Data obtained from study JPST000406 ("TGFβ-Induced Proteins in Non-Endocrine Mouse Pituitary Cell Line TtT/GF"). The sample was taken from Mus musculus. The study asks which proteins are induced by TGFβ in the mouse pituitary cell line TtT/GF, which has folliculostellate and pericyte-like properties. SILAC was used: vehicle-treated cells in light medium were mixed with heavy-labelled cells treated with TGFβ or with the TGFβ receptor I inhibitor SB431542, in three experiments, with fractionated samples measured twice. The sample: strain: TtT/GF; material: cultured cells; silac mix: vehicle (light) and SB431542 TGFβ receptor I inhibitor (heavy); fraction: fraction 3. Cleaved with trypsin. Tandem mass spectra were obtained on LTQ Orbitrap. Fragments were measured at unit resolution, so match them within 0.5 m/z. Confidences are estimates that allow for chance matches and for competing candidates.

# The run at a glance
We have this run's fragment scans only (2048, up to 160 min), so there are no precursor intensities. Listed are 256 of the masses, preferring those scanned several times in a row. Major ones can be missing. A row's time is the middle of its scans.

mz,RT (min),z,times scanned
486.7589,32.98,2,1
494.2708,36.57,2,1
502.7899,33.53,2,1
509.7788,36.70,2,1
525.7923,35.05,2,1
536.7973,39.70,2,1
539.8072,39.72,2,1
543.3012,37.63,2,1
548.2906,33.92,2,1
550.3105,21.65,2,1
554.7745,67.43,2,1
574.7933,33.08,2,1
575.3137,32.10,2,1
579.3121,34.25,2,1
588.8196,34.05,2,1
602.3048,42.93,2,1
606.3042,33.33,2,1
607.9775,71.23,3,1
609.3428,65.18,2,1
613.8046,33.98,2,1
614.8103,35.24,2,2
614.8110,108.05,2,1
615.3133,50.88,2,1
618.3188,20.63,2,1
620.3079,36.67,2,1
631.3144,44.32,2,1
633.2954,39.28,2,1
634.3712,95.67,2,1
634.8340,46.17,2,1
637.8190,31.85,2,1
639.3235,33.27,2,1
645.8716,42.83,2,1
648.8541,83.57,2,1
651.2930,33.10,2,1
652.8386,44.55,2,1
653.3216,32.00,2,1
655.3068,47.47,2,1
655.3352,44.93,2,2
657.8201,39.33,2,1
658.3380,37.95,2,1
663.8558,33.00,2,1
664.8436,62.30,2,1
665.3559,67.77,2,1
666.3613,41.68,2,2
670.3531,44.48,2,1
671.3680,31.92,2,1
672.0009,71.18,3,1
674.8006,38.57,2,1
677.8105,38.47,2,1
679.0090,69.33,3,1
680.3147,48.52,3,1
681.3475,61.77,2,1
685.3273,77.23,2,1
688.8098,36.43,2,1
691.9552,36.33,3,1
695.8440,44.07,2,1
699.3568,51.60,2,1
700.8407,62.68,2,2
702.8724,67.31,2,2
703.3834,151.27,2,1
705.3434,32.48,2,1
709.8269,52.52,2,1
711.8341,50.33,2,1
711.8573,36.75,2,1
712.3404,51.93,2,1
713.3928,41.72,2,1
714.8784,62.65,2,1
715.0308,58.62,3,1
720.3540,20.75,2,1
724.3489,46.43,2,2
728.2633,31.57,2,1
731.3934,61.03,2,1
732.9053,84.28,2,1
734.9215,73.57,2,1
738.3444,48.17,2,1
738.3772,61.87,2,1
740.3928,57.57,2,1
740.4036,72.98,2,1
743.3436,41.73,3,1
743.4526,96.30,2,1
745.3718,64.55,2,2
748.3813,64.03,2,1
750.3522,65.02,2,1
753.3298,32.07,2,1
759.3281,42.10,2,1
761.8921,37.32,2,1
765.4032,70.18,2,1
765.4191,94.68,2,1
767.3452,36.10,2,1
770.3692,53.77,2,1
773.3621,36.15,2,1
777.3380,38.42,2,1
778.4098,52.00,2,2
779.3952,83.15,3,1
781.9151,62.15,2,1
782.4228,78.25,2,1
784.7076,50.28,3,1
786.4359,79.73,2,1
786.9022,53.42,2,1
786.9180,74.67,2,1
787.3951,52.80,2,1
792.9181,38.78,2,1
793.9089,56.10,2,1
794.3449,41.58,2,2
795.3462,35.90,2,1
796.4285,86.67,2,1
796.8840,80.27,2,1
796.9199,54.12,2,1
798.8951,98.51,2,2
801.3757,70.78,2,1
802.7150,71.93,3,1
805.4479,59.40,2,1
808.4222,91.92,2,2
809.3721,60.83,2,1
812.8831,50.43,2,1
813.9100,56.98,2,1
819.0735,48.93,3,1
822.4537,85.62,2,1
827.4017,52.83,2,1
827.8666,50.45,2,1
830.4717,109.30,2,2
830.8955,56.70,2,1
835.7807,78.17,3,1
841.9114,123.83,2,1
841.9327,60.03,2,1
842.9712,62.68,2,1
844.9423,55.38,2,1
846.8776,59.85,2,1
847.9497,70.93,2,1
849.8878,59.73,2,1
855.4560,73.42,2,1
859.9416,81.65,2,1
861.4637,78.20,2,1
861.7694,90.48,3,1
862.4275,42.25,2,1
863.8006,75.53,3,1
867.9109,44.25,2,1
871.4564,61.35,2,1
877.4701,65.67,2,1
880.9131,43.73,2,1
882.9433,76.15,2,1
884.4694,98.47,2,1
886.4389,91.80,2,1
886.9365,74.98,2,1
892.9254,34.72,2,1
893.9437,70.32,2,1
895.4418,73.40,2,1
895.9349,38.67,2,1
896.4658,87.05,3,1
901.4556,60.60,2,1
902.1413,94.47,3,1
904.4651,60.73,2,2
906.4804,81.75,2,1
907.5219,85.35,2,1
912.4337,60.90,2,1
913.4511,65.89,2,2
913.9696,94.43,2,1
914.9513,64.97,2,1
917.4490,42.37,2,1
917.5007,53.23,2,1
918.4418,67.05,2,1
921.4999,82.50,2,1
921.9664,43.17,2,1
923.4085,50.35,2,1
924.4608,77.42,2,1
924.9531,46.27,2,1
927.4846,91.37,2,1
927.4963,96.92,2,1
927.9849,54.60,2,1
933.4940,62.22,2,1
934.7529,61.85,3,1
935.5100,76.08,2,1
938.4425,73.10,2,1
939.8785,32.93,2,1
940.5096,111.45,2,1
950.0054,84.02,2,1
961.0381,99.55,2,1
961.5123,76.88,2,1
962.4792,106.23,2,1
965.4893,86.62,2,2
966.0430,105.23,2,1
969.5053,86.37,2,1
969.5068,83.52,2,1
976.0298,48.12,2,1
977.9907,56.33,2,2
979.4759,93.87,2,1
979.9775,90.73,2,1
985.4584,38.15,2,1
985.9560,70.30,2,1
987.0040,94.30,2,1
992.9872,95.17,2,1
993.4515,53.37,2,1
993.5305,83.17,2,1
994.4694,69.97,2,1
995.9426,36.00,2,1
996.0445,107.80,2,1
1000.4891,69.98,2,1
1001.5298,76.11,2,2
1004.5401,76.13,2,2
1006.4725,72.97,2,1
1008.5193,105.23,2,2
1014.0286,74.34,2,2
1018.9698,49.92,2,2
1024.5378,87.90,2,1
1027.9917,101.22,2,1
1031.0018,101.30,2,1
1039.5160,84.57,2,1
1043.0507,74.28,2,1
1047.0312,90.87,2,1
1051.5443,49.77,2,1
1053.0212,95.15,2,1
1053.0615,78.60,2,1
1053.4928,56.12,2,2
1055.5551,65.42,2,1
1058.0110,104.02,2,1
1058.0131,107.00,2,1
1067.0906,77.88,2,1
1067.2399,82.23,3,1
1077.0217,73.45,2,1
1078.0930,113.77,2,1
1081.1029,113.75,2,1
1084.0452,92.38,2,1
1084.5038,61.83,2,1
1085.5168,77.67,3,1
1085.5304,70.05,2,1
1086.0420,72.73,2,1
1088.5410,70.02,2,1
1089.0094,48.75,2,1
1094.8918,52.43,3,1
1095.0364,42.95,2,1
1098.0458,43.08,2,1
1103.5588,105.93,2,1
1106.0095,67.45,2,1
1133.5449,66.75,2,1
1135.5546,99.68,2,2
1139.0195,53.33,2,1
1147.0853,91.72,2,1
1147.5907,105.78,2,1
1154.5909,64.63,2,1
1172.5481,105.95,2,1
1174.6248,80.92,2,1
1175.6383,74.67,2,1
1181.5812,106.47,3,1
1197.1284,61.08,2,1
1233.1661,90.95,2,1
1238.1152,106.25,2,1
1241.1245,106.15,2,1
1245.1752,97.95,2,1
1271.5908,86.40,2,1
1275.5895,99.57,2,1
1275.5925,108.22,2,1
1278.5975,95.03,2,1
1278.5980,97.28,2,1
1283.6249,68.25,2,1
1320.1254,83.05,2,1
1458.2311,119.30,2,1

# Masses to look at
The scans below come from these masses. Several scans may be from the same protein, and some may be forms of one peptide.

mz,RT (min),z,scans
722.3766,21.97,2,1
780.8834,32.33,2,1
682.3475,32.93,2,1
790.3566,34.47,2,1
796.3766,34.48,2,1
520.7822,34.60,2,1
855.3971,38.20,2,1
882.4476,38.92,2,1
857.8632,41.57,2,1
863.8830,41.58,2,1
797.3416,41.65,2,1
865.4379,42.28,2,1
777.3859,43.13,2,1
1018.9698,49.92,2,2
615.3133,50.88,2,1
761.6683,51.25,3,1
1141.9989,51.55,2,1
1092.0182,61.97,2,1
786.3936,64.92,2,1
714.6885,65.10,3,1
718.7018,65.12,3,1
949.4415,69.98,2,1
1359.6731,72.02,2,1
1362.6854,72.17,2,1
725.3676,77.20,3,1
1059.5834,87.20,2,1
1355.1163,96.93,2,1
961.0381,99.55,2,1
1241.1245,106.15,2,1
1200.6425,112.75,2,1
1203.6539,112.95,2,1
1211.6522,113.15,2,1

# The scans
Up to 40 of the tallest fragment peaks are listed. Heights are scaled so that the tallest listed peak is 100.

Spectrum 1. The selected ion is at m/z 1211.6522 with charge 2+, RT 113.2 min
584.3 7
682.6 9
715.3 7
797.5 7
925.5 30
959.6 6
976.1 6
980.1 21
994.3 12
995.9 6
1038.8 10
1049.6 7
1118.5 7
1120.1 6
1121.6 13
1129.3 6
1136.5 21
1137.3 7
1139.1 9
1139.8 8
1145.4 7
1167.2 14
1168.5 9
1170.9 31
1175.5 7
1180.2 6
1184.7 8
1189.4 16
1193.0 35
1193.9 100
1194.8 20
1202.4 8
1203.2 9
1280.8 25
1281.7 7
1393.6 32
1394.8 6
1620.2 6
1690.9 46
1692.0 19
Putative IDs:
1) QLTEM[Oxidation]LPSILNQLGADSLTSLR[Label:13C(6)], probability 90%
From: Transcription factor BTF3 (Btf3, Q64152)
Peak annotations:
ion	m/z
y6	682.6
y7	797.5
y9	925.5
y10	1038.8
y12	1280.8
y13	1393.6
y16	1690.9
y18 2+	976.1
b6-NH3	715.3
y12 isotope	1281.7
y13 isotope	1394.8
y16 isotope	1692.0

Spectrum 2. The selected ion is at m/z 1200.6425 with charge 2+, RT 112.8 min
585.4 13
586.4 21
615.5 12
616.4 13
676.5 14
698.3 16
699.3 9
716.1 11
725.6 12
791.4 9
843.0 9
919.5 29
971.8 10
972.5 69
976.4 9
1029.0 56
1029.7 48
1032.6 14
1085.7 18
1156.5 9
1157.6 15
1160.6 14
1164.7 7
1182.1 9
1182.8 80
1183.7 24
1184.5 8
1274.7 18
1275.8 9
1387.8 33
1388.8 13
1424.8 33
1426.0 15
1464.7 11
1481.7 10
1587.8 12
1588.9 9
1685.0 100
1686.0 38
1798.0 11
Putative IDs:
1) QLTEMLPSILNQLGADSLTSLR, probability 99%
From: Transcription factor BTF3 (Btf3, Q64152)
Peak annotations:
ion	m/z
y6	676.5
y7	791.4
y9	919.5
y10	1032.6
y11	1160.6
y12	1274.7
y13	1387.8
y15	1587.8
y16	1685.0
y16 2+	843.0
y17	1798.0
y19 2+	1029.7
b5-H2O	585.4
b5-NH3	586.4
b6-H2O	698.3
b6-H2O isotope	699.3
y12 isotope	1275.8
y13 isotope	1388.8
y15 isotope	1588.9
y16 isotope	1686.0

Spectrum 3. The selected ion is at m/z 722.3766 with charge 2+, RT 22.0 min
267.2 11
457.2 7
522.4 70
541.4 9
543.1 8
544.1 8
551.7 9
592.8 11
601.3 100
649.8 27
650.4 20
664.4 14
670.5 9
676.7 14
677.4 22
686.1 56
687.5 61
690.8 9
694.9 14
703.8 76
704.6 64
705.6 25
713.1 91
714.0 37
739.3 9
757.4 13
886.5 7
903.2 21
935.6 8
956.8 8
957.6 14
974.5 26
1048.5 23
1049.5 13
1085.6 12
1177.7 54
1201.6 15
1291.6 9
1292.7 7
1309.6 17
Putative IDs:
1) LEVQATDR[Label:13C(6)]EENK[Label:13C(6)], probability 99%
From: DNA topoisomerase 1 (Top1, Q04750)
Peak annotations:
ion	m/z
y2	267.2
y5	687.5
y8	974.5
y9 2+	551.7
y10	1201.6
y10 2+	601.3
b5	541.4
b7	757.4
b9	1048.5
b10	1177.7
b11	1291.6
y5-NH3	670.5
y7-NH3	886.5
y8-NH3	957.6
y9-NH3	1085.6
b7-H2O	739.3
precursor-H2O 2+	713.1
b9 isotope	1049.5
b11 isotope	1292.7

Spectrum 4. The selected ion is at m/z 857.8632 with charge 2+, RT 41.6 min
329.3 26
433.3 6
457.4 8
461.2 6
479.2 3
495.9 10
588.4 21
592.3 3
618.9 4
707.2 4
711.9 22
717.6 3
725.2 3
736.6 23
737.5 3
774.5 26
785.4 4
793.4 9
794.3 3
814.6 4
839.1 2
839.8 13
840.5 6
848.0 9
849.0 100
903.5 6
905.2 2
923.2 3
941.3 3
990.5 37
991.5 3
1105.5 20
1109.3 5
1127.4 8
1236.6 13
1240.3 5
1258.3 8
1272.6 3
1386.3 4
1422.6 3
Putative IDs:
1) EYWMDSEGEMKPGR, probability 99%
From: Activated RNA polymerase II transcriptional coactivator p15 (Sub1, P11031)
Peak annotations:
ion	m/z
y3	329.3
y4	457.4
y5	588.4
y6	717.6
y7	774.5
y8	903.5
y9	990.5
y9 2+	495.9
y10	1105.5
y11	1236.6
y11 2+	618.9
y12	1422.6
y12 2+	711.9
y13 2+	793.4
b3	479.2
b5	725.2
b7	941.3
b9	1127.4
b10	1258.3
b3-H2O	461.2
b4-H2O	592.3
b5-H2O	707.2
b7-H2O	923.2
b9-H2O	1109.3
precursor-H2O 2+	849.0
y9 isotope	991.5

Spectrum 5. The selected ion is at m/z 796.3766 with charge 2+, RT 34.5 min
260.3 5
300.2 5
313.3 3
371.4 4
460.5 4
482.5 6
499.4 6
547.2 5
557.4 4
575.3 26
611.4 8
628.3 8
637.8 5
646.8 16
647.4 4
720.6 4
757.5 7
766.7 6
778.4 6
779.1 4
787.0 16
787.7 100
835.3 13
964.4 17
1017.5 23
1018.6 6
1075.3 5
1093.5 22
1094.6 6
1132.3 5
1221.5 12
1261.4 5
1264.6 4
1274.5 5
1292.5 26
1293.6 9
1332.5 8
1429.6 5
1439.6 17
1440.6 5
Putative IDs:
1) R[Label:13C(6)]PAEDMEEEQAFK[Label:13C(6)], probability 99%
From: Heterogeneous nuclear ribonucleoprotein K (Hnrnpk, P61979)
Peak annotations:
ion	m/z
y2	300.2
y3	371.4
y4	499.4
y5	628.3
y6	757.5
y8	1017.5
y10	1261.4
y11	1332.5
y12	1429.6
b2	260.3
b5	575.3
b7	835.3
b8	964.4
b9	1093.5
b10	1221.5
b11	1292.5
b11 2+	646.8
b12	1439.6
b3-H2O	313.3
b5-H2O	557.4
b9-H2O	1075.3
b11-H2O	1274.5
a11	1264.6
b10 2+ or y5-NH3	611.4
precursor-H2O 2+	787.7
y8 isotope	1018.6
b9 isotope	1094.6
b11 isotope	1293.6
b12 isotope	1440.6

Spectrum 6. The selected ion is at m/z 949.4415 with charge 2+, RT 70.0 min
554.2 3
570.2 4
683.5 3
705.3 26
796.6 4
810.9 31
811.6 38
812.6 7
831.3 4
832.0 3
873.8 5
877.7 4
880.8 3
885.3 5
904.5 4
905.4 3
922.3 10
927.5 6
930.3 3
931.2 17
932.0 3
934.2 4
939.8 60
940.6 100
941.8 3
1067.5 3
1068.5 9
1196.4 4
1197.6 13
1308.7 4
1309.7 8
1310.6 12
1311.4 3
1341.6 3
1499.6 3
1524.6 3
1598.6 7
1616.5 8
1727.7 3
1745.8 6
Putative IDs:
1) EFPDVLEC[Carbamidomethyl]TMSHAVEK[Label:13C(6)], probability 99%
From: Glutamate--cysteine ligase regulatory subunit (Gclm, O09172)
Peak annotations:
ion	m/z
y9	1068.5
y10	1197.6
y11	1310.6
y12 2+	705.3
y13	1524.6
y14 2+	811.6
b11	1309.7
b15	1745.8
b5-H2O	570.2
b6-H2O	683.5
b13-H2O	1499.6
b14-H2O	1598.6
b15-H2O	1727.7
precursor-H2O 2+	940.6

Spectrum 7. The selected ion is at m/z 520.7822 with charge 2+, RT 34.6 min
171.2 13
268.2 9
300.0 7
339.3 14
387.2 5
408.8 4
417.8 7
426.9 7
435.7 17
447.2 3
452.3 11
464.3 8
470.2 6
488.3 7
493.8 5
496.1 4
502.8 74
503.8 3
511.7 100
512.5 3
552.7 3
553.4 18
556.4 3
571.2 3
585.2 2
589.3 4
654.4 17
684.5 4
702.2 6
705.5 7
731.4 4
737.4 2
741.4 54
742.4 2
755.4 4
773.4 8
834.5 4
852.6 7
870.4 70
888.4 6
Putative IDs:
1) GLESTTLADK[Label:13C(6)], probability 99%
From: Cysteine and glycine-rich protein 1 (Csrp1, P97315)
Peak annotations:
ion	m/z
y2	268.2
y3	339.3
y4	452.3
y5	553.4
y6	654.4
y7	741.4
y8	870.4
y8 2+	435.7
b2	171.2
b4	387.2
b5	488.3
b6	589.3
b8	773.4
b9	888.4
y8-H2O	852.6
b5-H2O	470.2
b6-H2O	571.2
b7-H2O	684.5
b8-H2O	755.4
precursor-H2O 2+	511.7
y7 isotope	742.4

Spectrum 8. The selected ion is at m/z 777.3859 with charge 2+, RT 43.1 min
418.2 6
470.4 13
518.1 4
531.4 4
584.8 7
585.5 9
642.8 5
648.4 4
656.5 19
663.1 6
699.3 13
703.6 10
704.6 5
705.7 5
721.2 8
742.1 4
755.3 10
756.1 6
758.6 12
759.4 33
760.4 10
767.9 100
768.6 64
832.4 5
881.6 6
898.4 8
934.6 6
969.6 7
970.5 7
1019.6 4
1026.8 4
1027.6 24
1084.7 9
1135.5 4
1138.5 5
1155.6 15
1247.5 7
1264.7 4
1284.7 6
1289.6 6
Putative IDs:
1) GVLEQGWQADSTTR[Label:13C(6)], probability 99%
From: COP9 signalosome complex subunit 8 (Cops8, Q8VBV7)
Peak annotations:
ion	m/z
y4	470.4
y5	585.5
y6	656.5
y9	1027.6
y10	1155.6
y11	1284.7
y11 2+	642.8
y12 2+	699.3
b8	898.4
b9	969.6
b10	1084.7
y10-NH3	1138.5
b8-NH3	881.6
precursor-H2O 2+	767.9

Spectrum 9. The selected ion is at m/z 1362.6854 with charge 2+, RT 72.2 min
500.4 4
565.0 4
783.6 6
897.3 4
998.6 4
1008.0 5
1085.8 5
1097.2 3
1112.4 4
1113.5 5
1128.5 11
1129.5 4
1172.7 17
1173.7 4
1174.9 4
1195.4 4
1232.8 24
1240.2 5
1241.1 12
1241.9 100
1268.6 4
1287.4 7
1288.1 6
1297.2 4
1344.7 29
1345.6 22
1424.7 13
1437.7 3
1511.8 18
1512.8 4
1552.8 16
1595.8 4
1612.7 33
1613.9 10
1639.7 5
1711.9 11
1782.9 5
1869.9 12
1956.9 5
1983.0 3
Putative IDs:
1) IEPELEGSSAVTSHDSSTNGLISFIK[Label:13C(6)], probability 99%
From: Glucose-6-phosphate isomerase (Gpi, P06745)
Peak annotations:
ion	m/z
y4	500.4
y7	783.6
y9	998.6
y10	1085.8
y11	1172.7
y13	1424.7
y14	1511.8
y15	1612.7
y16	1711.9
y17	1782.9
y18	1869.9
y19	1956.9
y22 2+	1128.5
y24 2+	1241.9
b11	1112.4
b14	1437.7
b15	1552.8
b16	1639.7
y15-NH3	1595.8
y24-H2O 2+	1232.8
y25-H2O 2+	1297.2
y11 isotope	1173.7
y14 isotope	1512.8

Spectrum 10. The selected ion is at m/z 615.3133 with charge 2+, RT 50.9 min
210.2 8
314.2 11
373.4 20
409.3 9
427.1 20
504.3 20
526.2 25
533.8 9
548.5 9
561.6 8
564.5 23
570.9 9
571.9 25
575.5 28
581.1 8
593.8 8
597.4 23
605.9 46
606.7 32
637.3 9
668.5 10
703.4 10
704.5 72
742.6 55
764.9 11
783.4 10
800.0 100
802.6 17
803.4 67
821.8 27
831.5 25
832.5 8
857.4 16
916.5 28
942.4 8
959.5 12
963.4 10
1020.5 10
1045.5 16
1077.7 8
Putative IDs:
1) SPELVEAMYGK[Label:13C(6)], probability 99%
From: Ataxin-10 (Atxn10, P28658)
Peak annotations:
ion	m/z
y2	210.2
y3	373.4
y4	504.3
y5	575.5
y6	704.5
y7	803.4
y8	916.5
y9	1045.5
y10 2+	571.9
b3	314.2
b4	427.1
b5	526.2
b8	857.4
b9	1020.5
b4-H2O	409.3
b6-H2O	637.3
precursor-H2O 2+	605.9

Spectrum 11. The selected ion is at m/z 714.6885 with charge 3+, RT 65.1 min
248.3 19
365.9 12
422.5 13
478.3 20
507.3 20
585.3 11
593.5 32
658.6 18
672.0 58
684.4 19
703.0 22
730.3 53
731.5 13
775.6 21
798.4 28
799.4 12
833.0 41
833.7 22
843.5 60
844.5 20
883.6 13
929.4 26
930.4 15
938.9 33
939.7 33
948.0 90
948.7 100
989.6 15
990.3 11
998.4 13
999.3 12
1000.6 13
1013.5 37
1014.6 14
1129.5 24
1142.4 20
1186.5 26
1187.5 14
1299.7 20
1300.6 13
Putative IDs:
1) ERVEAVNMAEGIIHDTETK, probability 99%
From: Stress-70 protein, mitochondrial (Hspa9, P38647)
Peak annotations:
ion	m/z
y2	248.3
y4	478.3
y6	730.3
y6 2+	365.9
y7	843.5
y7 2+	422.5
y9	1013.5
y9 2+	507.3
y18 3+	672.0
b5	585.3
b6	684.4
b7	798.4
b8	929.4
b9	1000.6
b10	1129.5
b11	1186.5
b12	1299.7
b14 2+	775.6
b15 2+	833.0
b16 2+	883.6
b17 2+	948.0
b17-H2O 2+	938.9
b18-H2O 2+	989.6
b11 2+ or y5	593.5
y6 isotope	731.5
b7 isotope	799.4
y7 isotope	844.5
b8 isotope	930.4
y9 isotope	1014.6
b11 isotope	1187.5
b12 isotope	1300.6

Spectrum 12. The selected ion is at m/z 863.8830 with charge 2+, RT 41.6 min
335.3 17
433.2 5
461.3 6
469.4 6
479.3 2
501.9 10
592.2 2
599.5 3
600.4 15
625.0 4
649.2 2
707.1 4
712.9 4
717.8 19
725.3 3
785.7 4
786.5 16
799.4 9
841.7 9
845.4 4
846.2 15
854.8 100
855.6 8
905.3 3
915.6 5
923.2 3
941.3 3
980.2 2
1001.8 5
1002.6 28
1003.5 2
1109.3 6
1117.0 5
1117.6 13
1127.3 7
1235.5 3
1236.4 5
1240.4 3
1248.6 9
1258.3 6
Relative to scan 4, this peptide measures about 12.04 Da heavier. Recurring here: that scan's b3, b5 and b7. Shifted by that mass: that scan's y4 to 469.4, y5 to 600.4, y7 to 786.5, y8 to 915.6, y9 to 1002.6.
Putative IDs:
1) EYWMDSEGEMK[Label:13C(6)]PGR[Label:13C(6)], probability 99%
From: Activated RNA polymerase II transcriptional coactivator p15 (Sub1, P11031)
Peak annotations:
ion	m/z
y3	335.3
y4	469.4
y5	600.4
y7	786.5
y8	915.6
y9	1002.6
y9 2+	501.9
y10	1117.6
y11	1248.6
y11 2+	625.0
y12 2+	717.8
y13 2+	799.4
b3	479.3
b5	725.3
b7	941.3
b3-H2O	461.3
b4-H2O	592.2
b10-H2O	1240.4
precursor-H2O 2+	854.8
y9 isotope	1003.5

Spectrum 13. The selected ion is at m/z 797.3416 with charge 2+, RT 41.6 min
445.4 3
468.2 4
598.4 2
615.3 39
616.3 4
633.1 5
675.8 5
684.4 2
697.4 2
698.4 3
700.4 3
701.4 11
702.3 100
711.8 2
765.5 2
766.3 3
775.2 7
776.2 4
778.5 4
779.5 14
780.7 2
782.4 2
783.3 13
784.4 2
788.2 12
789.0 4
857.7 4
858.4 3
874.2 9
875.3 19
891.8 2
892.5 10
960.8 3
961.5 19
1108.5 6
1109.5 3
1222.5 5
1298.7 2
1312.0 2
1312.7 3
Putative IDs:
1) ENQNFC[Carbamidomethyl]VPC[Carbamidomethyl]YEK[Label:13C(6)], probability 99%
From: Four and a half LIM domains protein 2 (Fhl2, O70433)
Peak annotations:
ion	m/z
y3	445.4
y5	702.3
y7	961.5
y8	1108.5
y9	1222.5
y10 2+	675.8
b5	633.1
b7	892.5
y5-H2O	684.4
y6-H2O	783.3
b4-H2O	468.2
b5-H2O	615.3
b6-H2O	775.2
b7-H2O	874.2
b7-NH3	875.3
precursor-H2O 2+	788.2
y8 isotope	1109.5

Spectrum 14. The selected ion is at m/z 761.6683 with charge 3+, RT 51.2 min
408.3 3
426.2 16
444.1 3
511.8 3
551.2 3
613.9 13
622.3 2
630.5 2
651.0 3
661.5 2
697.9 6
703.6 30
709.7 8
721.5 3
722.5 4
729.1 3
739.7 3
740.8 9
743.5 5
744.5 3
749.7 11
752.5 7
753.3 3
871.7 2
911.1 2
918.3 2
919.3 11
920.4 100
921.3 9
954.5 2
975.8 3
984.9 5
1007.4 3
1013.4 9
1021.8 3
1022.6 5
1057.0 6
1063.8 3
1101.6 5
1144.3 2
Putative IDs:
1) VGTGEPC[Carbamidomethyl]C[Carbamidomethyl]DWVGDEGAGHFVK[Label:13C(6)], probability 90%
From: 6-phosphogluconate dehydrogenase, decarboxylating (Pgd, Q9DCD0)
Peak annotations:
ion	m/z
y7	721.5
y10	1022.6
y10 2+	511.8
y16 2+	920.4
y16 3+	613.9
y17 2+	984.9
y18 2+	1013.4
b5	444.1
b5-H2O or y8 2+	426.2

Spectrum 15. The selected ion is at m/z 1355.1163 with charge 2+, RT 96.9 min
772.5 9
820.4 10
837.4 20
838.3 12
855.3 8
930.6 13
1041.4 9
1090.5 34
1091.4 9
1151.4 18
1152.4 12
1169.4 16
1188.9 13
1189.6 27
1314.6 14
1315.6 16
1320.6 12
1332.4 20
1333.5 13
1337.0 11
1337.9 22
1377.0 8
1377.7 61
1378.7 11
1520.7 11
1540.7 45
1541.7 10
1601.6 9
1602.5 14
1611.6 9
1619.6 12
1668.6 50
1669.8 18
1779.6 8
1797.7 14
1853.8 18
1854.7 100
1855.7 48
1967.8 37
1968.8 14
Putative IDs:
1) YTNLSYIGEGAYGMVC[Carbamidomethyl]SAYDNLNK[Label:13C(6)], probability 99%
From: Mitogen-activated protein kinase 1 (Mapk1, P63085)
Peak annotations:
ion	m/z
y6	772.5
y8	930.6
y9	1090.5
y10	1189.6
y11	1320.6
y12	1377.7
y13	1540.7
y14	1611.6
y15	1668.6
y16	1797.7
y17	1854.7
y18	1967.8
b7	855.3
b9	1041.4
b11	1169.4
b12	1332.4
b14	1520.7
b15	1619.6
b16	1779.6
b7-H2O	837.4
b11-H2O	1151.4
b12-H2O	1314.6
b12-NH3	1315.6
b15-H2O	1601.6
b15-NH3	1602.5
y9 isotope	1091.4
b12 isotope	1333.5
y12 isotope	1378.7
y13 isotope	1541.7
y15 isotope	1669.8
y17 isotope	1855.7
y18 isotope	1968.8

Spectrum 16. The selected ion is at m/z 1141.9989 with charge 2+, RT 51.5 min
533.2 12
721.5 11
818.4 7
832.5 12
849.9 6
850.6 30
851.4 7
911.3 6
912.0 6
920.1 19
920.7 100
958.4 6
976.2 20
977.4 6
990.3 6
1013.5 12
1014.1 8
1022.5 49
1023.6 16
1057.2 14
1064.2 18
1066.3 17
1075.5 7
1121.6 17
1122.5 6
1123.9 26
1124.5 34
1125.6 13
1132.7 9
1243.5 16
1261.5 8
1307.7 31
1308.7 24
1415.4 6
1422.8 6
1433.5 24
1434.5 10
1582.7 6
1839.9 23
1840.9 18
The same neutral mass as scan 14, at another charge and at about the same time. Recurring here: that scan's y7, y10, y16 2+ and y18 2+.
Putative IDs:
1) VGTGEPC[Carbamidomethyl]C[Carbamidomethyl]DWVGDEGAGHFVK[Label:13C(6)], probability 99%
From: 6-phosphogluconate dehydrogenase, decarboxylating (Pgd, Q9DCD0)
Peak annotations:
ion	m/z
y7	721.5
y8	850.6
y10	1022.5
y11	1121.6
y12	1307.7
y13	1422.8
y14	1582.7
y16	1839.9
y16 2+	920.7
y18 2+	1013.5
y19 2+	1064.2
b9	976.2
b11	1261.5
b13	1433.5
b20 2+	1066.3
y8-H2O	832.5
y16-H2O 2+	911.3
b9-H2O	958.4
b11-H2O	1243.5
b13-H2O	1415.4
precursor-H2O 2+	1132.7
y8 isotope	851.4
b9 isotope	977.4
y10 isotope	1023.6
y11 isotope	1122.5
y12 isotope	1308.7
b13 isotope	1434.5
y16 isotope	1840.9

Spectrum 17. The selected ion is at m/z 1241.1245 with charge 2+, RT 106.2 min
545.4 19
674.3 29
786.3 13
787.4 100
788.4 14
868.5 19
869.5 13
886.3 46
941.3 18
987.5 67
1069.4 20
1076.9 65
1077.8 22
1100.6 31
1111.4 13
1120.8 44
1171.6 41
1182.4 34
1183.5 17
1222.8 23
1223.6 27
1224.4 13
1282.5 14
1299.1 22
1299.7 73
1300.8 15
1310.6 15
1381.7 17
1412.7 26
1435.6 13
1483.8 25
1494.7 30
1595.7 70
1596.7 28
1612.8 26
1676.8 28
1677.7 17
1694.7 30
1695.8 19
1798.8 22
Putative IDs:
1) IQSPQEWEAIQALTVLETC[Carbamidomethyl]MK[Label:13C(6)], probability 99%
From: ADP-ribosylation factor-binding protein GGA1 (Gga1, Q8R0H9)
Peak annotations:
ion	m/z
y4	545.4
y5	674.3
y6	787.4
y7	886.3
y8	987.5
y9	1100.6
y10	1171.6
y11	1299.7
y12	1412.7
y13	1483.8
y14	1612.8
y15	1798.8
y18 2+	1076.9
y19 2+	1120.8
b9	1069.4
b10	1182.4
b11	1310.6
b12	1381.7
b13	1494.7
b14	1595.7
b15	1694.7
y7-H2O	868.5
b15-H2O	1676.8
y11-NH3 or a11	1282.5
y6 isotope	788.4
b10 isotope	1183.5
y11 isotope	1300.8
b14 isotope	1596.7
b15-H2O isotope	1677.7
b15 isotope	1695.8

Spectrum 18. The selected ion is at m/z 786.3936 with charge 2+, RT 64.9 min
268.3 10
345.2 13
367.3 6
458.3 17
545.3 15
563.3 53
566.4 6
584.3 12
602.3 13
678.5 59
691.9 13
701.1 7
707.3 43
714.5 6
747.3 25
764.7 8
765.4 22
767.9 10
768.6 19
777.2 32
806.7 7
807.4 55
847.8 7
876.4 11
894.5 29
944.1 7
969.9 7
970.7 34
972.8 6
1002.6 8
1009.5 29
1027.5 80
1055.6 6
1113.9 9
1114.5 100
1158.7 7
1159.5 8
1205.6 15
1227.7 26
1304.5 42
Putative IDs:
1) SAWLSGYEDPVVSR[Label:13C(6)], probability 99%
From: Prolyl 4-hydroxylase subunit alpha-1 (P4ha1, Q60715)
Peak annotations:
ion	m/z
y2	268.3
y3	367.3
y5	563.3
y6	678.5
y7	807.4
y8	970.7
y9	1027.5
y10	1114.5
y11	1227.7
y12 2+	707.3
b3	345.2
b4	458.3
b5	545.3
b6	602.3
b7	765.4
b8	894.5
b9	1009.5
b11	1205.6
b6-H2O	584.3
b8-H2O	876.4
precursor-H2O 2+	777.2

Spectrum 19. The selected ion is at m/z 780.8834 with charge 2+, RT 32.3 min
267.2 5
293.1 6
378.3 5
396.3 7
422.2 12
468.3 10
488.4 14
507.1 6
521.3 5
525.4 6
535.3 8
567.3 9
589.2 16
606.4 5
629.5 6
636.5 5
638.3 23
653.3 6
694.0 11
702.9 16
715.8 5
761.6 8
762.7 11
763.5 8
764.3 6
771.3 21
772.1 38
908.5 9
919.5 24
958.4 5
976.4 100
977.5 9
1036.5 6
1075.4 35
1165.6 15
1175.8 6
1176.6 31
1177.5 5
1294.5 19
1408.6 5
Putative IDs:
1) GVEVTVGHEQEEGGK[Label:13C(6)], probability 99%
From: Glutamine amidotransferase-like class 1 domain-containing protein 3, mitochondrial (Gatd3, Q9D172)
Peak annotations:
ion	m/z
y3	267.2
y4	396.3
y5	525.4
y6	653.3
y8	919.5
y9	976.4
y10	1075.4
y11	1176.6
y11 2+	589.2
y12 2+	638.3
y13 2+	702.9
b9	908.5
b10	1036.5
b11	1165.6
b12	1294.5
b14	1408.6
y4-H2O	378.3
y5-H2O	507.1
y6-NH3	636.5
y9-H2O	958.4
y12-H2O 2+	629.5
y13-H2O 2+	694.0
b5-H2O	468.3
b6-H2O	567.3
precursor-H2O 2+	772.1
y9 isotope	977.5
y11 isotope	1177.5

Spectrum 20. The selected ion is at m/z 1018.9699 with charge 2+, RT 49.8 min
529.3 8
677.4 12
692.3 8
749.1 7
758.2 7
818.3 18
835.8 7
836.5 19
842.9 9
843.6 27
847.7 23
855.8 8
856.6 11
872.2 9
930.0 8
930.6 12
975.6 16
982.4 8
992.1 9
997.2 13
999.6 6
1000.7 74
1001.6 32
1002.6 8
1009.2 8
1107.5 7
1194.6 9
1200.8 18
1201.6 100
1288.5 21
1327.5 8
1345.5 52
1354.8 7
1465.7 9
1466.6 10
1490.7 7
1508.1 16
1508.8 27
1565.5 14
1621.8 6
Putative IDs:
1) ASEQIYGSPSSSPYEC[Carbamidomethyl]LR[Label:13C(6)], probability 90%
From: Dynactin subunit 1 (Dctn1, O08788)
Peak annotations:
ion	m/z
y6	843.6
y7	930.6
y10	1201.6
y11	1288.5
y12	1345.5
y13	1508.8
y14	1621.8
b5	529.3
b6	692.3
b8	836.5
b11	1107.5
b12	1194.6
y8-H2O	999.6
y13-H2O	1490.7
b8-H2O	818.3

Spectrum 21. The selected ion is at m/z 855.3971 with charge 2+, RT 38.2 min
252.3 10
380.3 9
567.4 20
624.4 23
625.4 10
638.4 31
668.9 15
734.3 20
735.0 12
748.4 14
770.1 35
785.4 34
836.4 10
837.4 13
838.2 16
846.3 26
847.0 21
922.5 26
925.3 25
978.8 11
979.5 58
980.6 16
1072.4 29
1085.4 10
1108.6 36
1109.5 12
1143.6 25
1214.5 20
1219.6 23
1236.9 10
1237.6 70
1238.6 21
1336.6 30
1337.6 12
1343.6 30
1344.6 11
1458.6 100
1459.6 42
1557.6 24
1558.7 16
Putative IDs:
1) GNAMVEEGHFAAEDVK[Label:13C(6)], probability 99%
From: Spectrin alpha chain, non-erythrocytic 1 (Sptan1, P16546)
Peak annotations:
ion	m/z
y2	252.3
y5	567.4
y6	638.4
y7	785.4
y8	922.5
y9	979.5
y10	1108.6
y11	1237.6
y12	1336.6
y12 2+	668.9
y13 2+	734.3
y14 2+	770.1
b9	925.3
b10	1072.4
b11	1143.6
b12	1214.5
b13	1343.6
b14	1458.6
b15	1557.6
y11-H2O	1219.6
precursor-H2O 2+	846.3
y9 isotope	980.6
y10 isotope	1109.5
y11 isotope	1238.6
y12 isotope	1337.6
b13 isotope	1344.6
b14 isotope	1459.6
b15 isotope	1558.7

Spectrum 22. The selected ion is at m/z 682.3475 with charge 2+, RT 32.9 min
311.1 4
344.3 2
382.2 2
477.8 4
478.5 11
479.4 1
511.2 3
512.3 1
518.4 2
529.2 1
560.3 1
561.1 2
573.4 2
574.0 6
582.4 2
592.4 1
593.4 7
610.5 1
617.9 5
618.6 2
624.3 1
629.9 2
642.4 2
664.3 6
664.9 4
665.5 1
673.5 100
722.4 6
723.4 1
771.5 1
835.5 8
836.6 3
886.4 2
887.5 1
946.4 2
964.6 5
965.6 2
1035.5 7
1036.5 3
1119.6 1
Putative IDs:
1) EAQAELEDYR[Label:13C(6)]K[Label:13C(6)], probability 99%
From: Ankycorbin (Rai14, Q9EP71)
Peak annotations:
ion	m/z
y3	478.5
y4	593.4
y5	722.4
y6	835.5
y7	964.6
y8	1035.5
y9 2+	582.4
y10 2+	617.9
b8	886.4
y9-H2O 2+	573.4
b3-H2O	311.1
b5-H2O	511.2
b6-H2O	624.3
precursor-H2O 2+	673.5
y3 isotope	479.4
y5 isotope	723.4
y6 isotope	836.6
b8 isotope	887.5
y7 isotope	965.6
y8 isotope	1036.5

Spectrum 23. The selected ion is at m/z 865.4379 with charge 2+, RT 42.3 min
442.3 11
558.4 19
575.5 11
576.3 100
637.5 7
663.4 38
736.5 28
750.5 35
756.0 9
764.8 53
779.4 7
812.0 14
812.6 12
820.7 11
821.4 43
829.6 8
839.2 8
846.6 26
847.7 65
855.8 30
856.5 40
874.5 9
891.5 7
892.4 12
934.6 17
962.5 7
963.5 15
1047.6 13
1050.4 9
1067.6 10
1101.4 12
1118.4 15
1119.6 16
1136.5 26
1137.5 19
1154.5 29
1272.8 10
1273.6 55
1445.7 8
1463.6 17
Putative IDs:
1) SNGPTPELLASSPPDNK[Label:13C(6)], probability 99%
From: FERM, ARHGEF and pleckstrin domain-containing protein 1 (Farp1, F8VPU2)
Peak annotations:
ion	m/z
y5	576.3
y6	663.4
y7	750.5
y8	821.4
y9	934.6
y10	1047.6
y12	1273.6
y12 2+	637.5
y14 2+	736.5
y15 2+	764.8
b11	1067.6
b12	1154.5
b15	1463.6
y5-H2O	558.4
y15-H2O 2+	756.0
b8-NH3	779.4
b9-H2O	891.5
b9-NH3	892.4
b10-H2O	962.5
b10-NH3	963.5
b11-NH3	1050.4
b12-H2O	1136.5
b15-H2O	1445.7
precursor-H2O 2+	856.5
b12-H2O isotope	1137.5

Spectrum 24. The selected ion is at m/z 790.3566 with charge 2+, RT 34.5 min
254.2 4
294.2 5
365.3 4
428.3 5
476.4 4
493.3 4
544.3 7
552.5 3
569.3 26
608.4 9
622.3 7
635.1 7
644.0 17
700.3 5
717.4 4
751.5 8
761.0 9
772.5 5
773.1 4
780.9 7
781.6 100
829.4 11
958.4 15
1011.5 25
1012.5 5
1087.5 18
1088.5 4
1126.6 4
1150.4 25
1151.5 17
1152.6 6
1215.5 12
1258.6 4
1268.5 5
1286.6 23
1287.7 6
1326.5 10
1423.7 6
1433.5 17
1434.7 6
Putative IDs:
1) RPAEDMEEEQAFK, probability 99%
From: Heterogeneous nuclear ribonucleoprotein K (Hnrnpk, P61979)
Peak annotations:
ion	m/z
y2	294.2
y3	365.3
y4	493.3
y5	622.3
y6	751.5
y8	1011.5
y9	1126.6
y11	1326.5
y12	1423.7
b2	254.2
b5	569.3
b6	700.3
b7	829.4
b8	958.4
b9	1087.5
b9 2+	544.3
b10	1215.5
b10 2+	608.4
b11	1286.6
b11 2+	644.0
b12	1433.5
b12 2+	717.4
b11-H2O	1268.5
a11	1258.6
precursor-H2O 2+	781.6
y8 isotope	1012.5
b9 isotope	1088.5
b11 isotope	1287.7
b12 isotope	1434.7

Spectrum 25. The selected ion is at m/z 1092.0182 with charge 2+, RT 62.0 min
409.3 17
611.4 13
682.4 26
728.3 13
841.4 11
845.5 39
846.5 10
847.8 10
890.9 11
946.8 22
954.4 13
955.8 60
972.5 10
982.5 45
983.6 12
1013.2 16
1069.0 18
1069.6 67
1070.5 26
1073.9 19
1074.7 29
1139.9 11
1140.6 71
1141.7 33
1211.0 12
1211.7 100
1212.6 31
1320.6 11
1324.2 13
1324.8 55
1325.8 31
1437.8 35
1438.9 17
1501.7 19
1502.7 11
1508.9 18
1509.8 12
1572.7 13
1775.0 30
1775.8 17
Putative IDs:
1) SADESGQALLAASHYASDEVR[Label:13C(6)], probability 99%
From: Spectrin alpha chain, non-erythrocytic 1 (Sptan1, P16546)
Peak annotations:
ion	m/z
y3	409.3
y5	611.4
y6	682.4
y7	845.5
y8	982.5
y9	1069.6
y10	1140.6
y11	1211.7
y12	1324.8
y13	1437.8
y14	1508.9
y17 2+	890.9
y18 2+	955.8
y19 2+	1013.2
b10	972.5
b15	1501.7
b18	1775.0
b8-H2O	728.3
b9-H2O	841.4
y7 isotope	846.5
y8 isotope	983.6
y9 isotope	1070.5
y10 isotope	1141.7
y11 isotope	1212.6
y12 isotope	1325.8
y13 isotope	1438.9
b15 isotope	1502.7
y14 isotope	1509.8
b18 isotope	1775.8

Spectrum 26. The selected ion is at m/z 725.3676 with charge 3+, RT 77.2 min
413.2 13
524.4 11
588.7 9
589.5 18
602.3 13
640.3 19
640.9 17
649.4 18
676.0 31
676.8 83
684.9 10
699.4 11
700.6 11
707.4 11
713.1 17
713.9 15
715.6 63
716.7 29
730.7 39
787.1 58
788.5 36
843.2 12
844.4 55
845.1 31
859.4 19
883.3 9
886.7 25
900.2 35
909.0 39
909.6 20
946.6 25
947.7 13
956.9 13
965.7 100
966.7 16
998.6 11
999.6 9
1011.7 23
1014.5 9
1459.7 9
Putative IDs:
1) FPLEDIPADETSAAQWLHK[Label:13C(6)], probability 99%
From: 1-acyl-sn-glycerol-3-phosphate acyltransferase gamma (Agpat3, Q9D517)
Peak annotations:
ion	m/z
y4	589.5
y6	788.5
y7	859.4
y8	946.6
y9 2+	524.4
y10 2+	588.7
y13	1459.7
y13 2+	730.7
y14 2+	787.1
y15 2+	844.4
y16 2+	909.0
y17 2+	965.7
y18 2+	1014.5
y18 3+	676.8
b5	602.3
b6	715.6
b8	883.3
b9	998.6
b16 2+	886.7
b18 2+	1011.7
y5-H2O	699.4
y16-H2O 2+	900.2
b12-H2O 2+	649.4
b13-H2O 2+	684.9
b6 isotope	716.7
y8 isotope	947.7
b9 isotope	999.6

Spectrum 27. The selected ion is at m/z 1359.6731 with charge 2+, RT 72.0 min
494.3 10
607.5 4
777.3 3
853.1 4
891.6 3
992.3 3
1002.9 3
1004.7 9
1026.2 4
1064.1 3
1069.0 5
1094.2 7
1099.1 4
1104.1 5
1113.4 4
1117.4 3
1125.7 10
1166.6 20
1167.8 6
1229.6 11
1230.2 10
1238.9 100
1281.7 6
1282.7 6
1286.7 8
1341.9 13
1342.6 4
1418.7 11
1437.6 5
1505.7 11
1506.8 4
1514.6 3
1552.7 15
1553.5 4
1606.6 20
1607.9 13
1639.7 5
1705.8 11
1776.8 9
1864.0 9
Relative to scan 9, the neutral mass is about 6.02 Da lighter. Recurring here: that scan's b14, b15 and b16. Moved by the same mass: scan 9's y4 to 494.3, y11 to 1166.6, y13 to 1418.7, y14 to 1505.7, y15 to 1606.6.
Putative IDs:
1) IEPELEGSSAVTSHDSSTNGLISFIK, probability 99%
From: Glucose-6-phosphate isomerase (Gpi, P06745)
Peak annotations:
ion	m/z
y4	494.3
y5	607.5
y8	891.6
y11	1166.6
y12	1281.7
y13	1418.7
y14	1505.7
y15	1606.6
y16	1705.8
y17	1776.8
y18	1864.0
y20 2+	1004.7
y21 2+	1069.0
y22 2+	1125.7
y24 2+	1238.9
b14	1437.6
b15	1552.7
b16	1639.7
b25 2+	1286.7
y24-H2O 2+	1229.6
b13-H2O	1282.7
y11 isotope	1167.8
y14 isotope	1506.8

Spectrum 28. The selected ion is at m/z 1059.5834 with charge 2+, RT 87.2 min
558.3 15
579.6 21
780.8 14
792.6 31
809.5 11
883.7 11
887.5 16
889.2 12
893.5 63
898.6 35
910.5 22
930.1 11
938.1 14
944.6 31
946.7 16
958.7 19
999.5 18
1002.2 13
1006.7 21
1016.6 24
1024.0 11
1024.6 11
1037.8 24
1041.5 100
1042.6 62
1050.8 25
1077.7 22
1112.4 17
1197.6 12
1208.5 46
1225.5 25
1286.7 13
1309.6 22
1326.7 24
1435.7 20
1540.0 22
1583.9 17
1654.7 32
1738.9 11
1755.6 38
Putative IDs:
1) ILQEAQNLMALTNVDTPLK[Label:13C(6)], probability 99%
From: Cell division cycle 5-like protein (Cdc5l, Q6A068)
Peak annotations:
ion	m/z
y7	792.6
y8	893.5
y9	1006.7
y10	1077.7
y11	1208.5
y13	1435.7
y17 2+	946.7
b8	910.5
b9	1041.5
b10	1112.4
b11	1225.5
b12	1326.7
b14	1540.0
b15	1654.7
b16	1755.6
b9-NH3	1024.6
b12-NH3	1309.6
b16-NH3	1738.9
a11	1197.6
precursor-H2O 2+	1050.8
b9 isotope	1042.6

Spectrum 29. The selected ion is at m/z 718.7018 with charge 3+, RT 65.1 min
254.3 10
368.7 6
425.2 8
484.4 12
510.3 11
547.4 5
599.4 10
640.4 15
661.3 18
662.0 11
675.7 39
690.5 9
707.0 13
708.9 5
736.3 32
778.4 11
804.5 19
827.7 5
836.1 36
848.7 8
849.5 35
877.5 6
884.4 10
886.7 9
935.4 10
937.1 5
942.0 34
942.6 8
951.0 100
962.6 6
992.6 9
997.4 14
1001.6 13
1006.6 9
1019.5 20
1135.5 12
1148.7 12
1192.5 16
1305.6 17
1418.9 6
Putative IDs:
1) ER[Label:13C(6)]VEAVNMAEGIIHDTETK[Label:13C(6)], probability 99%
From: Stress-70 protein, mitochondrial (Hspa9, P38647)
Peak annotations:
ion	m/z
y2	254.3
y4	484.4
y5	599.4
y6	736.3
y6 2+	368.7
y7	849.5
y7 2+	425.2
y8	962.6
y9	1019.5
y9 2+	510.3
y10	1148.7
b6	690.5
b7	804.5
b8	935.4
b9	1006.6
b10	1135.5
b11	1192.5
b12	1305.6
b13	1418.9
b14 2+	778.4
b15 2+	836.1
b16 2+	886.7
b17 2+	951.0
b18 2+	1001.6
b16-H2O 2+	877.5
b17-H2O 2+	942.0
b18-H2O 2+	992.6
y12 2+ or y18 3+	675.7

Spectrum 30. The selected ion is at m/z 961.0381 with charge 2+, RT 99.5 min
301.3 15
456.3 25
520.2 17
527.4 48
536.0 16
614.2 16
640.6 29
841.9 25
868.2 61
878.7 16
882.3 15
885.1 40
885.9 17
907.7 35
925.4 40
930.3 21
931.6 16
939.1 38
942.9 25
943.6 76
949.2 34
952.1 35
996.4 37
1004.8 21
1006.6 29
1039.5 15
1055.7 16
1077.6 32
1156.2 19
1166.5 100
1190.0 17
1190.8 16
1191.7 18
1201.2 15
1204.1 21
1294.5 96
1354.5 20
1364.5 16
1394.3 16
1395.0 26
Putative IDs:
1) LELASLQGLNEILASSTR[Label:13C(6)], probability 90%
From: DnaJ homolog subfamily C member 2 (Dnajc2, P54103)
Peak annotations:
ion	m/z
y4	456.3
y5	527.4
y6	640.6
y8	882.3
y9	996.4
y11	1166.5
y12	1294.5
b9	925.4
b10	1039.5
b13	1395.0
precursor-H2O 2+	952.1

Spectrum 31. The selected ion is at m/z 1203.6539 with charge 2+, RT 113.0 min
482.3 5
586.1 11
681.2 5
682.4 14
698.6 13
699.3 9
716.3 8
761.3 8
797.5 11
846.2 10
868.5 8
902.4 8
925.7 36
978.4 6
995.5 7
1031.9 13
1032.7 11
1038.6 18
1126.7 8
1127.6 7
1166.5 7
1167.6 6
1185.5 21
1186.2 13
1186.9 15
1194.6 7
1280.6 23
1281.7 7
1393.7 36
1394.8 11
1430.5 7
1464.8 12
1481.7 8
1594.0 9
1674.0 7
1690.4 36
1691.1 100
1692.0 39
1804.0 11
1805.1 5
Against scan 2, the neutral mass is about 6.02 Da heavier. Shifted by that mass: that scan's y6 to 682.4, y7 to 797.5, y9 to 925.7, y10 to 1038.6, y11 to 1166.5.
Putative IDs:
1) QLTEMLPSILNQLGADSLTSLR[Label:13C(6)], probability 99%
From: Transcription factor BTF3 (Btf3, Q64152)
Peak annotations:
ion	m/z
y4	482.3
y6	682.4
y7	797.5
y8	868.5
y9	925.7
y10	1038.6
y11	1166.5
y12	1280.6
y13	1393.7
y15	1594.0
y16	1691.1
y16 2+	846.2
y17	1804.0
y17 2+	902.4
y19 2+	1032.7
b6	716.3
b10	1126.7
b13	1481.7
y16-NH3	1674.0
b5-NH3	586.1
b6-H2O	698.6
b9-H2O	995.5
b13-NH3	1464.8
precursor-H2O 2+	1194.6
y11 isotope	1167.6
y12 isotope	1281.7
y13 isotope	1394.8
y16 isotope	1692.0
y17 isotope	1805.1

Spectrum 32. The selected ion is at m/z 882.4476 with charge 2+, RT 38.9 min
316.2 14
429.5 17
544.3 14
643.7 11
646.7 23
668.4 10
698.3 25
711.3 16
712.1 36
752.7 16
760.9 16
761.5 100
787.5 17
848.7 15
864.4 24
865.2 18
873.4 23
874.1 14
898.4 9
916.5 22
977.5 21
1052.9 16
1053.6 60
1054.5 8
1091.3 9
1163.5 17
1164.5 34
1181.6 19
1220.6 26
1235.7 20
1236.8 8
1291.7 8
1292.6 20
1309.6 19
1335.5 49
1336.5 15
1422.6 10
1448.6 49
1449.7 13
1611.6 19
Putative IDs:
1) IEVLQQHENEDIYK[Label:13C(6)], probability 99%
From: Importin subunit alpha-4 (Kpna3, O35344)
Peak annotations:
ion	m/z
y2	316.2
y3	429.5
y4	544.3
y6	787.5
y7	916.5
y8	1053.6
y9	1181.6
y10	1309.6
y11	1422.6
y11 2+	712.1
y12 2+	761.5
b6	711.3
b7	848.7
b8	977.5
b9	1091.3
b10	1220.6
b11	1335.5
b11 2+	668.4
b12	1448.6
b13	1611.6
y7-H2O	898.4
y9-H2O	1163.5
y9-NH3	1164.5
y10-H2O	1291.7
y10-NH3	1292.6
precursor-H2O 2+	873.4
y8 isotope	1054.5
b11 isotope	1336.5
b12 isotope	1449.7

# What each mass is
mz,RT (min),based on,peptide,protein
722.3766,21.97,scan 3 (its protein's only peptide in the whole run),LEVQATDR[Label:13C(6)]EENK[Label:13C(6)],Top1 (rests on one peptide)
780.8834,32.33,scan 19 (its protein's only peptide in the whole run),GVEVTVGHEQEEGGK[Label:13C(6)],Gatd3 (rests on one peptide)
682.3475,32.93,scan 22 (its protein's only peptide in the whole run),EAQAELEDYR[Label:13C(6)]K[Label:13C(6)],Rai14 (rests on one peptide)
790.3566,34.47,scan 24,RPAEDMEEEQAFK,Hnrnpk
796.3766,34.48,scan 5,R[Label:13C(6)]PAEDMEEEQAFK[Label:13C(6)],Hnrnpk
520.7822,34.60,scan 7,GLESTTLADK[Label:13C(6)],Csrp1
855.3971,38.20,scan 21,GNAMVEEGHFAAEDVK[Label:13C(6)],Sptan1
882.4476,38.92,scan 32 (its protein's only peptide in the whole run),IEVLQQHENEDIYK[Label:13C(6)],Kpna3 (rests on one peptide)
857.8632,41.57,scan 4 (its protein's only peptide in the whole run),EYWMDSEGEMKPGR,Sub1 (rests on one peptide)
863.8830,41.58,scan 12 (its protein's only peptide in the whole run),EYWMDSEGEMK[Label:13C(6)]PGR[Label:13C(6)],Sub1 (rests on one peptide)
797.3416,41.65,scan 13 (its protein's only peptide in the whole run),ENQNFC[Carbamidomethyl]VPC[Carbamidomethyl]YEK[Label:13C(6)],Fhl2 (rests on one peptide)
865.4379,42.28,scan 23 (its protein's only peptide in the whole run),SNGPTPELLASSPPDNK[Label:13C(6)],Farp1 (rests on one peptide)
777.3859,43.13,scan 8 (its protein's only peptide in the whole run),GVLEQGWQADSTTR[Label:13C(6)],Cops8 (rests on one peptide)
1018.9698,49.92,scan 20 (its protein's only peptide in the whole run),ASEQIYGSPSSSPYEC[Carbamidomethyl]LR[Label:13C(6)],Dctn1 (rests on one peptide)
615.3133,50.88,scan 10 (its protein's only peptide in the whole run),SPELVEAMYGK[Label:13C(6)],Atxn10 (rests on one peptide)
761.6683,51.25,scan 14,VGTGEPC[Carbamidomethyl]C[Carbamidomethyl]DWVGDEGAGHFVK[Label:13C(6)],Pgd
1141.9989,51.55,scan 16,VGTGEPC[Carbamidomethyl]C[Carbamidomethyl]DWVGDEGAGHFVK[Label:13C(6)],Pgd
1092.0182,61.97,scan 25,SADESGQALLAASHYASDEVR[Label:13C(6)],Sptan1
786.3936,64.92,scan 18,SAWLSGYEDPVVSR[Label:13C(6)],P4ha1
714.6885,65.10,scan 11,ERVEAVNMAEGIIHDTETK,Hspa9
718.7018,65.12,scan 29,ER[Label:13C(6)]VEAVNMAEGIIHDTETK[Label:13C(6)],Hspa9
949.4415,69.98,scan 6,EFPDVLEC[Carbamidomethyl]TMSHAVEK[Label:13C(6)],Gclm
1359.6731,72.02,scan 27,IEPELEGSSAVTSHDSSTNGLISFIK,Gpi
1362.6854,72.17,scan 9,IEPELEGSSAVTSHDSSTNGLISFIK[Label:13C(6)],Gpi
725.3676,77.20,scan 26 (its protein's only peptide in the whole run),FPLEDIPADETSAAQWLHK[Label:13C(6)],Agpat3 (rests on one peptide)
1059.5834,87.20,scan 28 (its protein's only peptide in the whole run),ILQEAQNLMALTNVDTPLK[Label:13C(6)],Cdc5l (rests on one peptide)
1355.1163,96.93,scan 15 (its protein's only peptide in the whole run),YTNLSYIGEGAYGMVC[Carbamidomethyl]SAYDNLNK[Label:13C(6)],Mapk1 (rests on one peptide)
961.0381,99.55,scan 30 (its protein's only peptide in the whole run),LELASLQGLNEILASSTR[Label:13C(6)],Dnajc2 (rests on one peptide)
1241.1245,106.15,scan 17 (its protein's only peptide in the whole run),IQSPQEWEAIQALTVLETC[Carbamidomethyl]MK[Label:13C(6)],Gga1 (rests on one peptide)
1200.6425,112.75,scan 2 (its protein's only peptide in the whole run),QLTEMLPSILNQLGADSLTSLR,Btf3 (rests on one peptide)
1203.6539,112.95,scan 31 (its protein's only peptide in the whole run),QLTEMLPSILNQLGADSLTSLR[Label:13C(6)],Btf3 (rests on one peptide)
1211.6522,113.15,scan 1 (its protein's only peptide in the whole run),QLTEM[Oxidation]LPSILNQLGADSLTSLR[Label:13C(6)],Btf3 (rests on one peptide)

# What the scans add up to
- Scans 21 and 25: 2 peptides of Spectrin alpha chain, non-erythrocytic 1 (Sptan1, P16546). These scans cover residues 419-439 and 847-862 of its 2472 residues.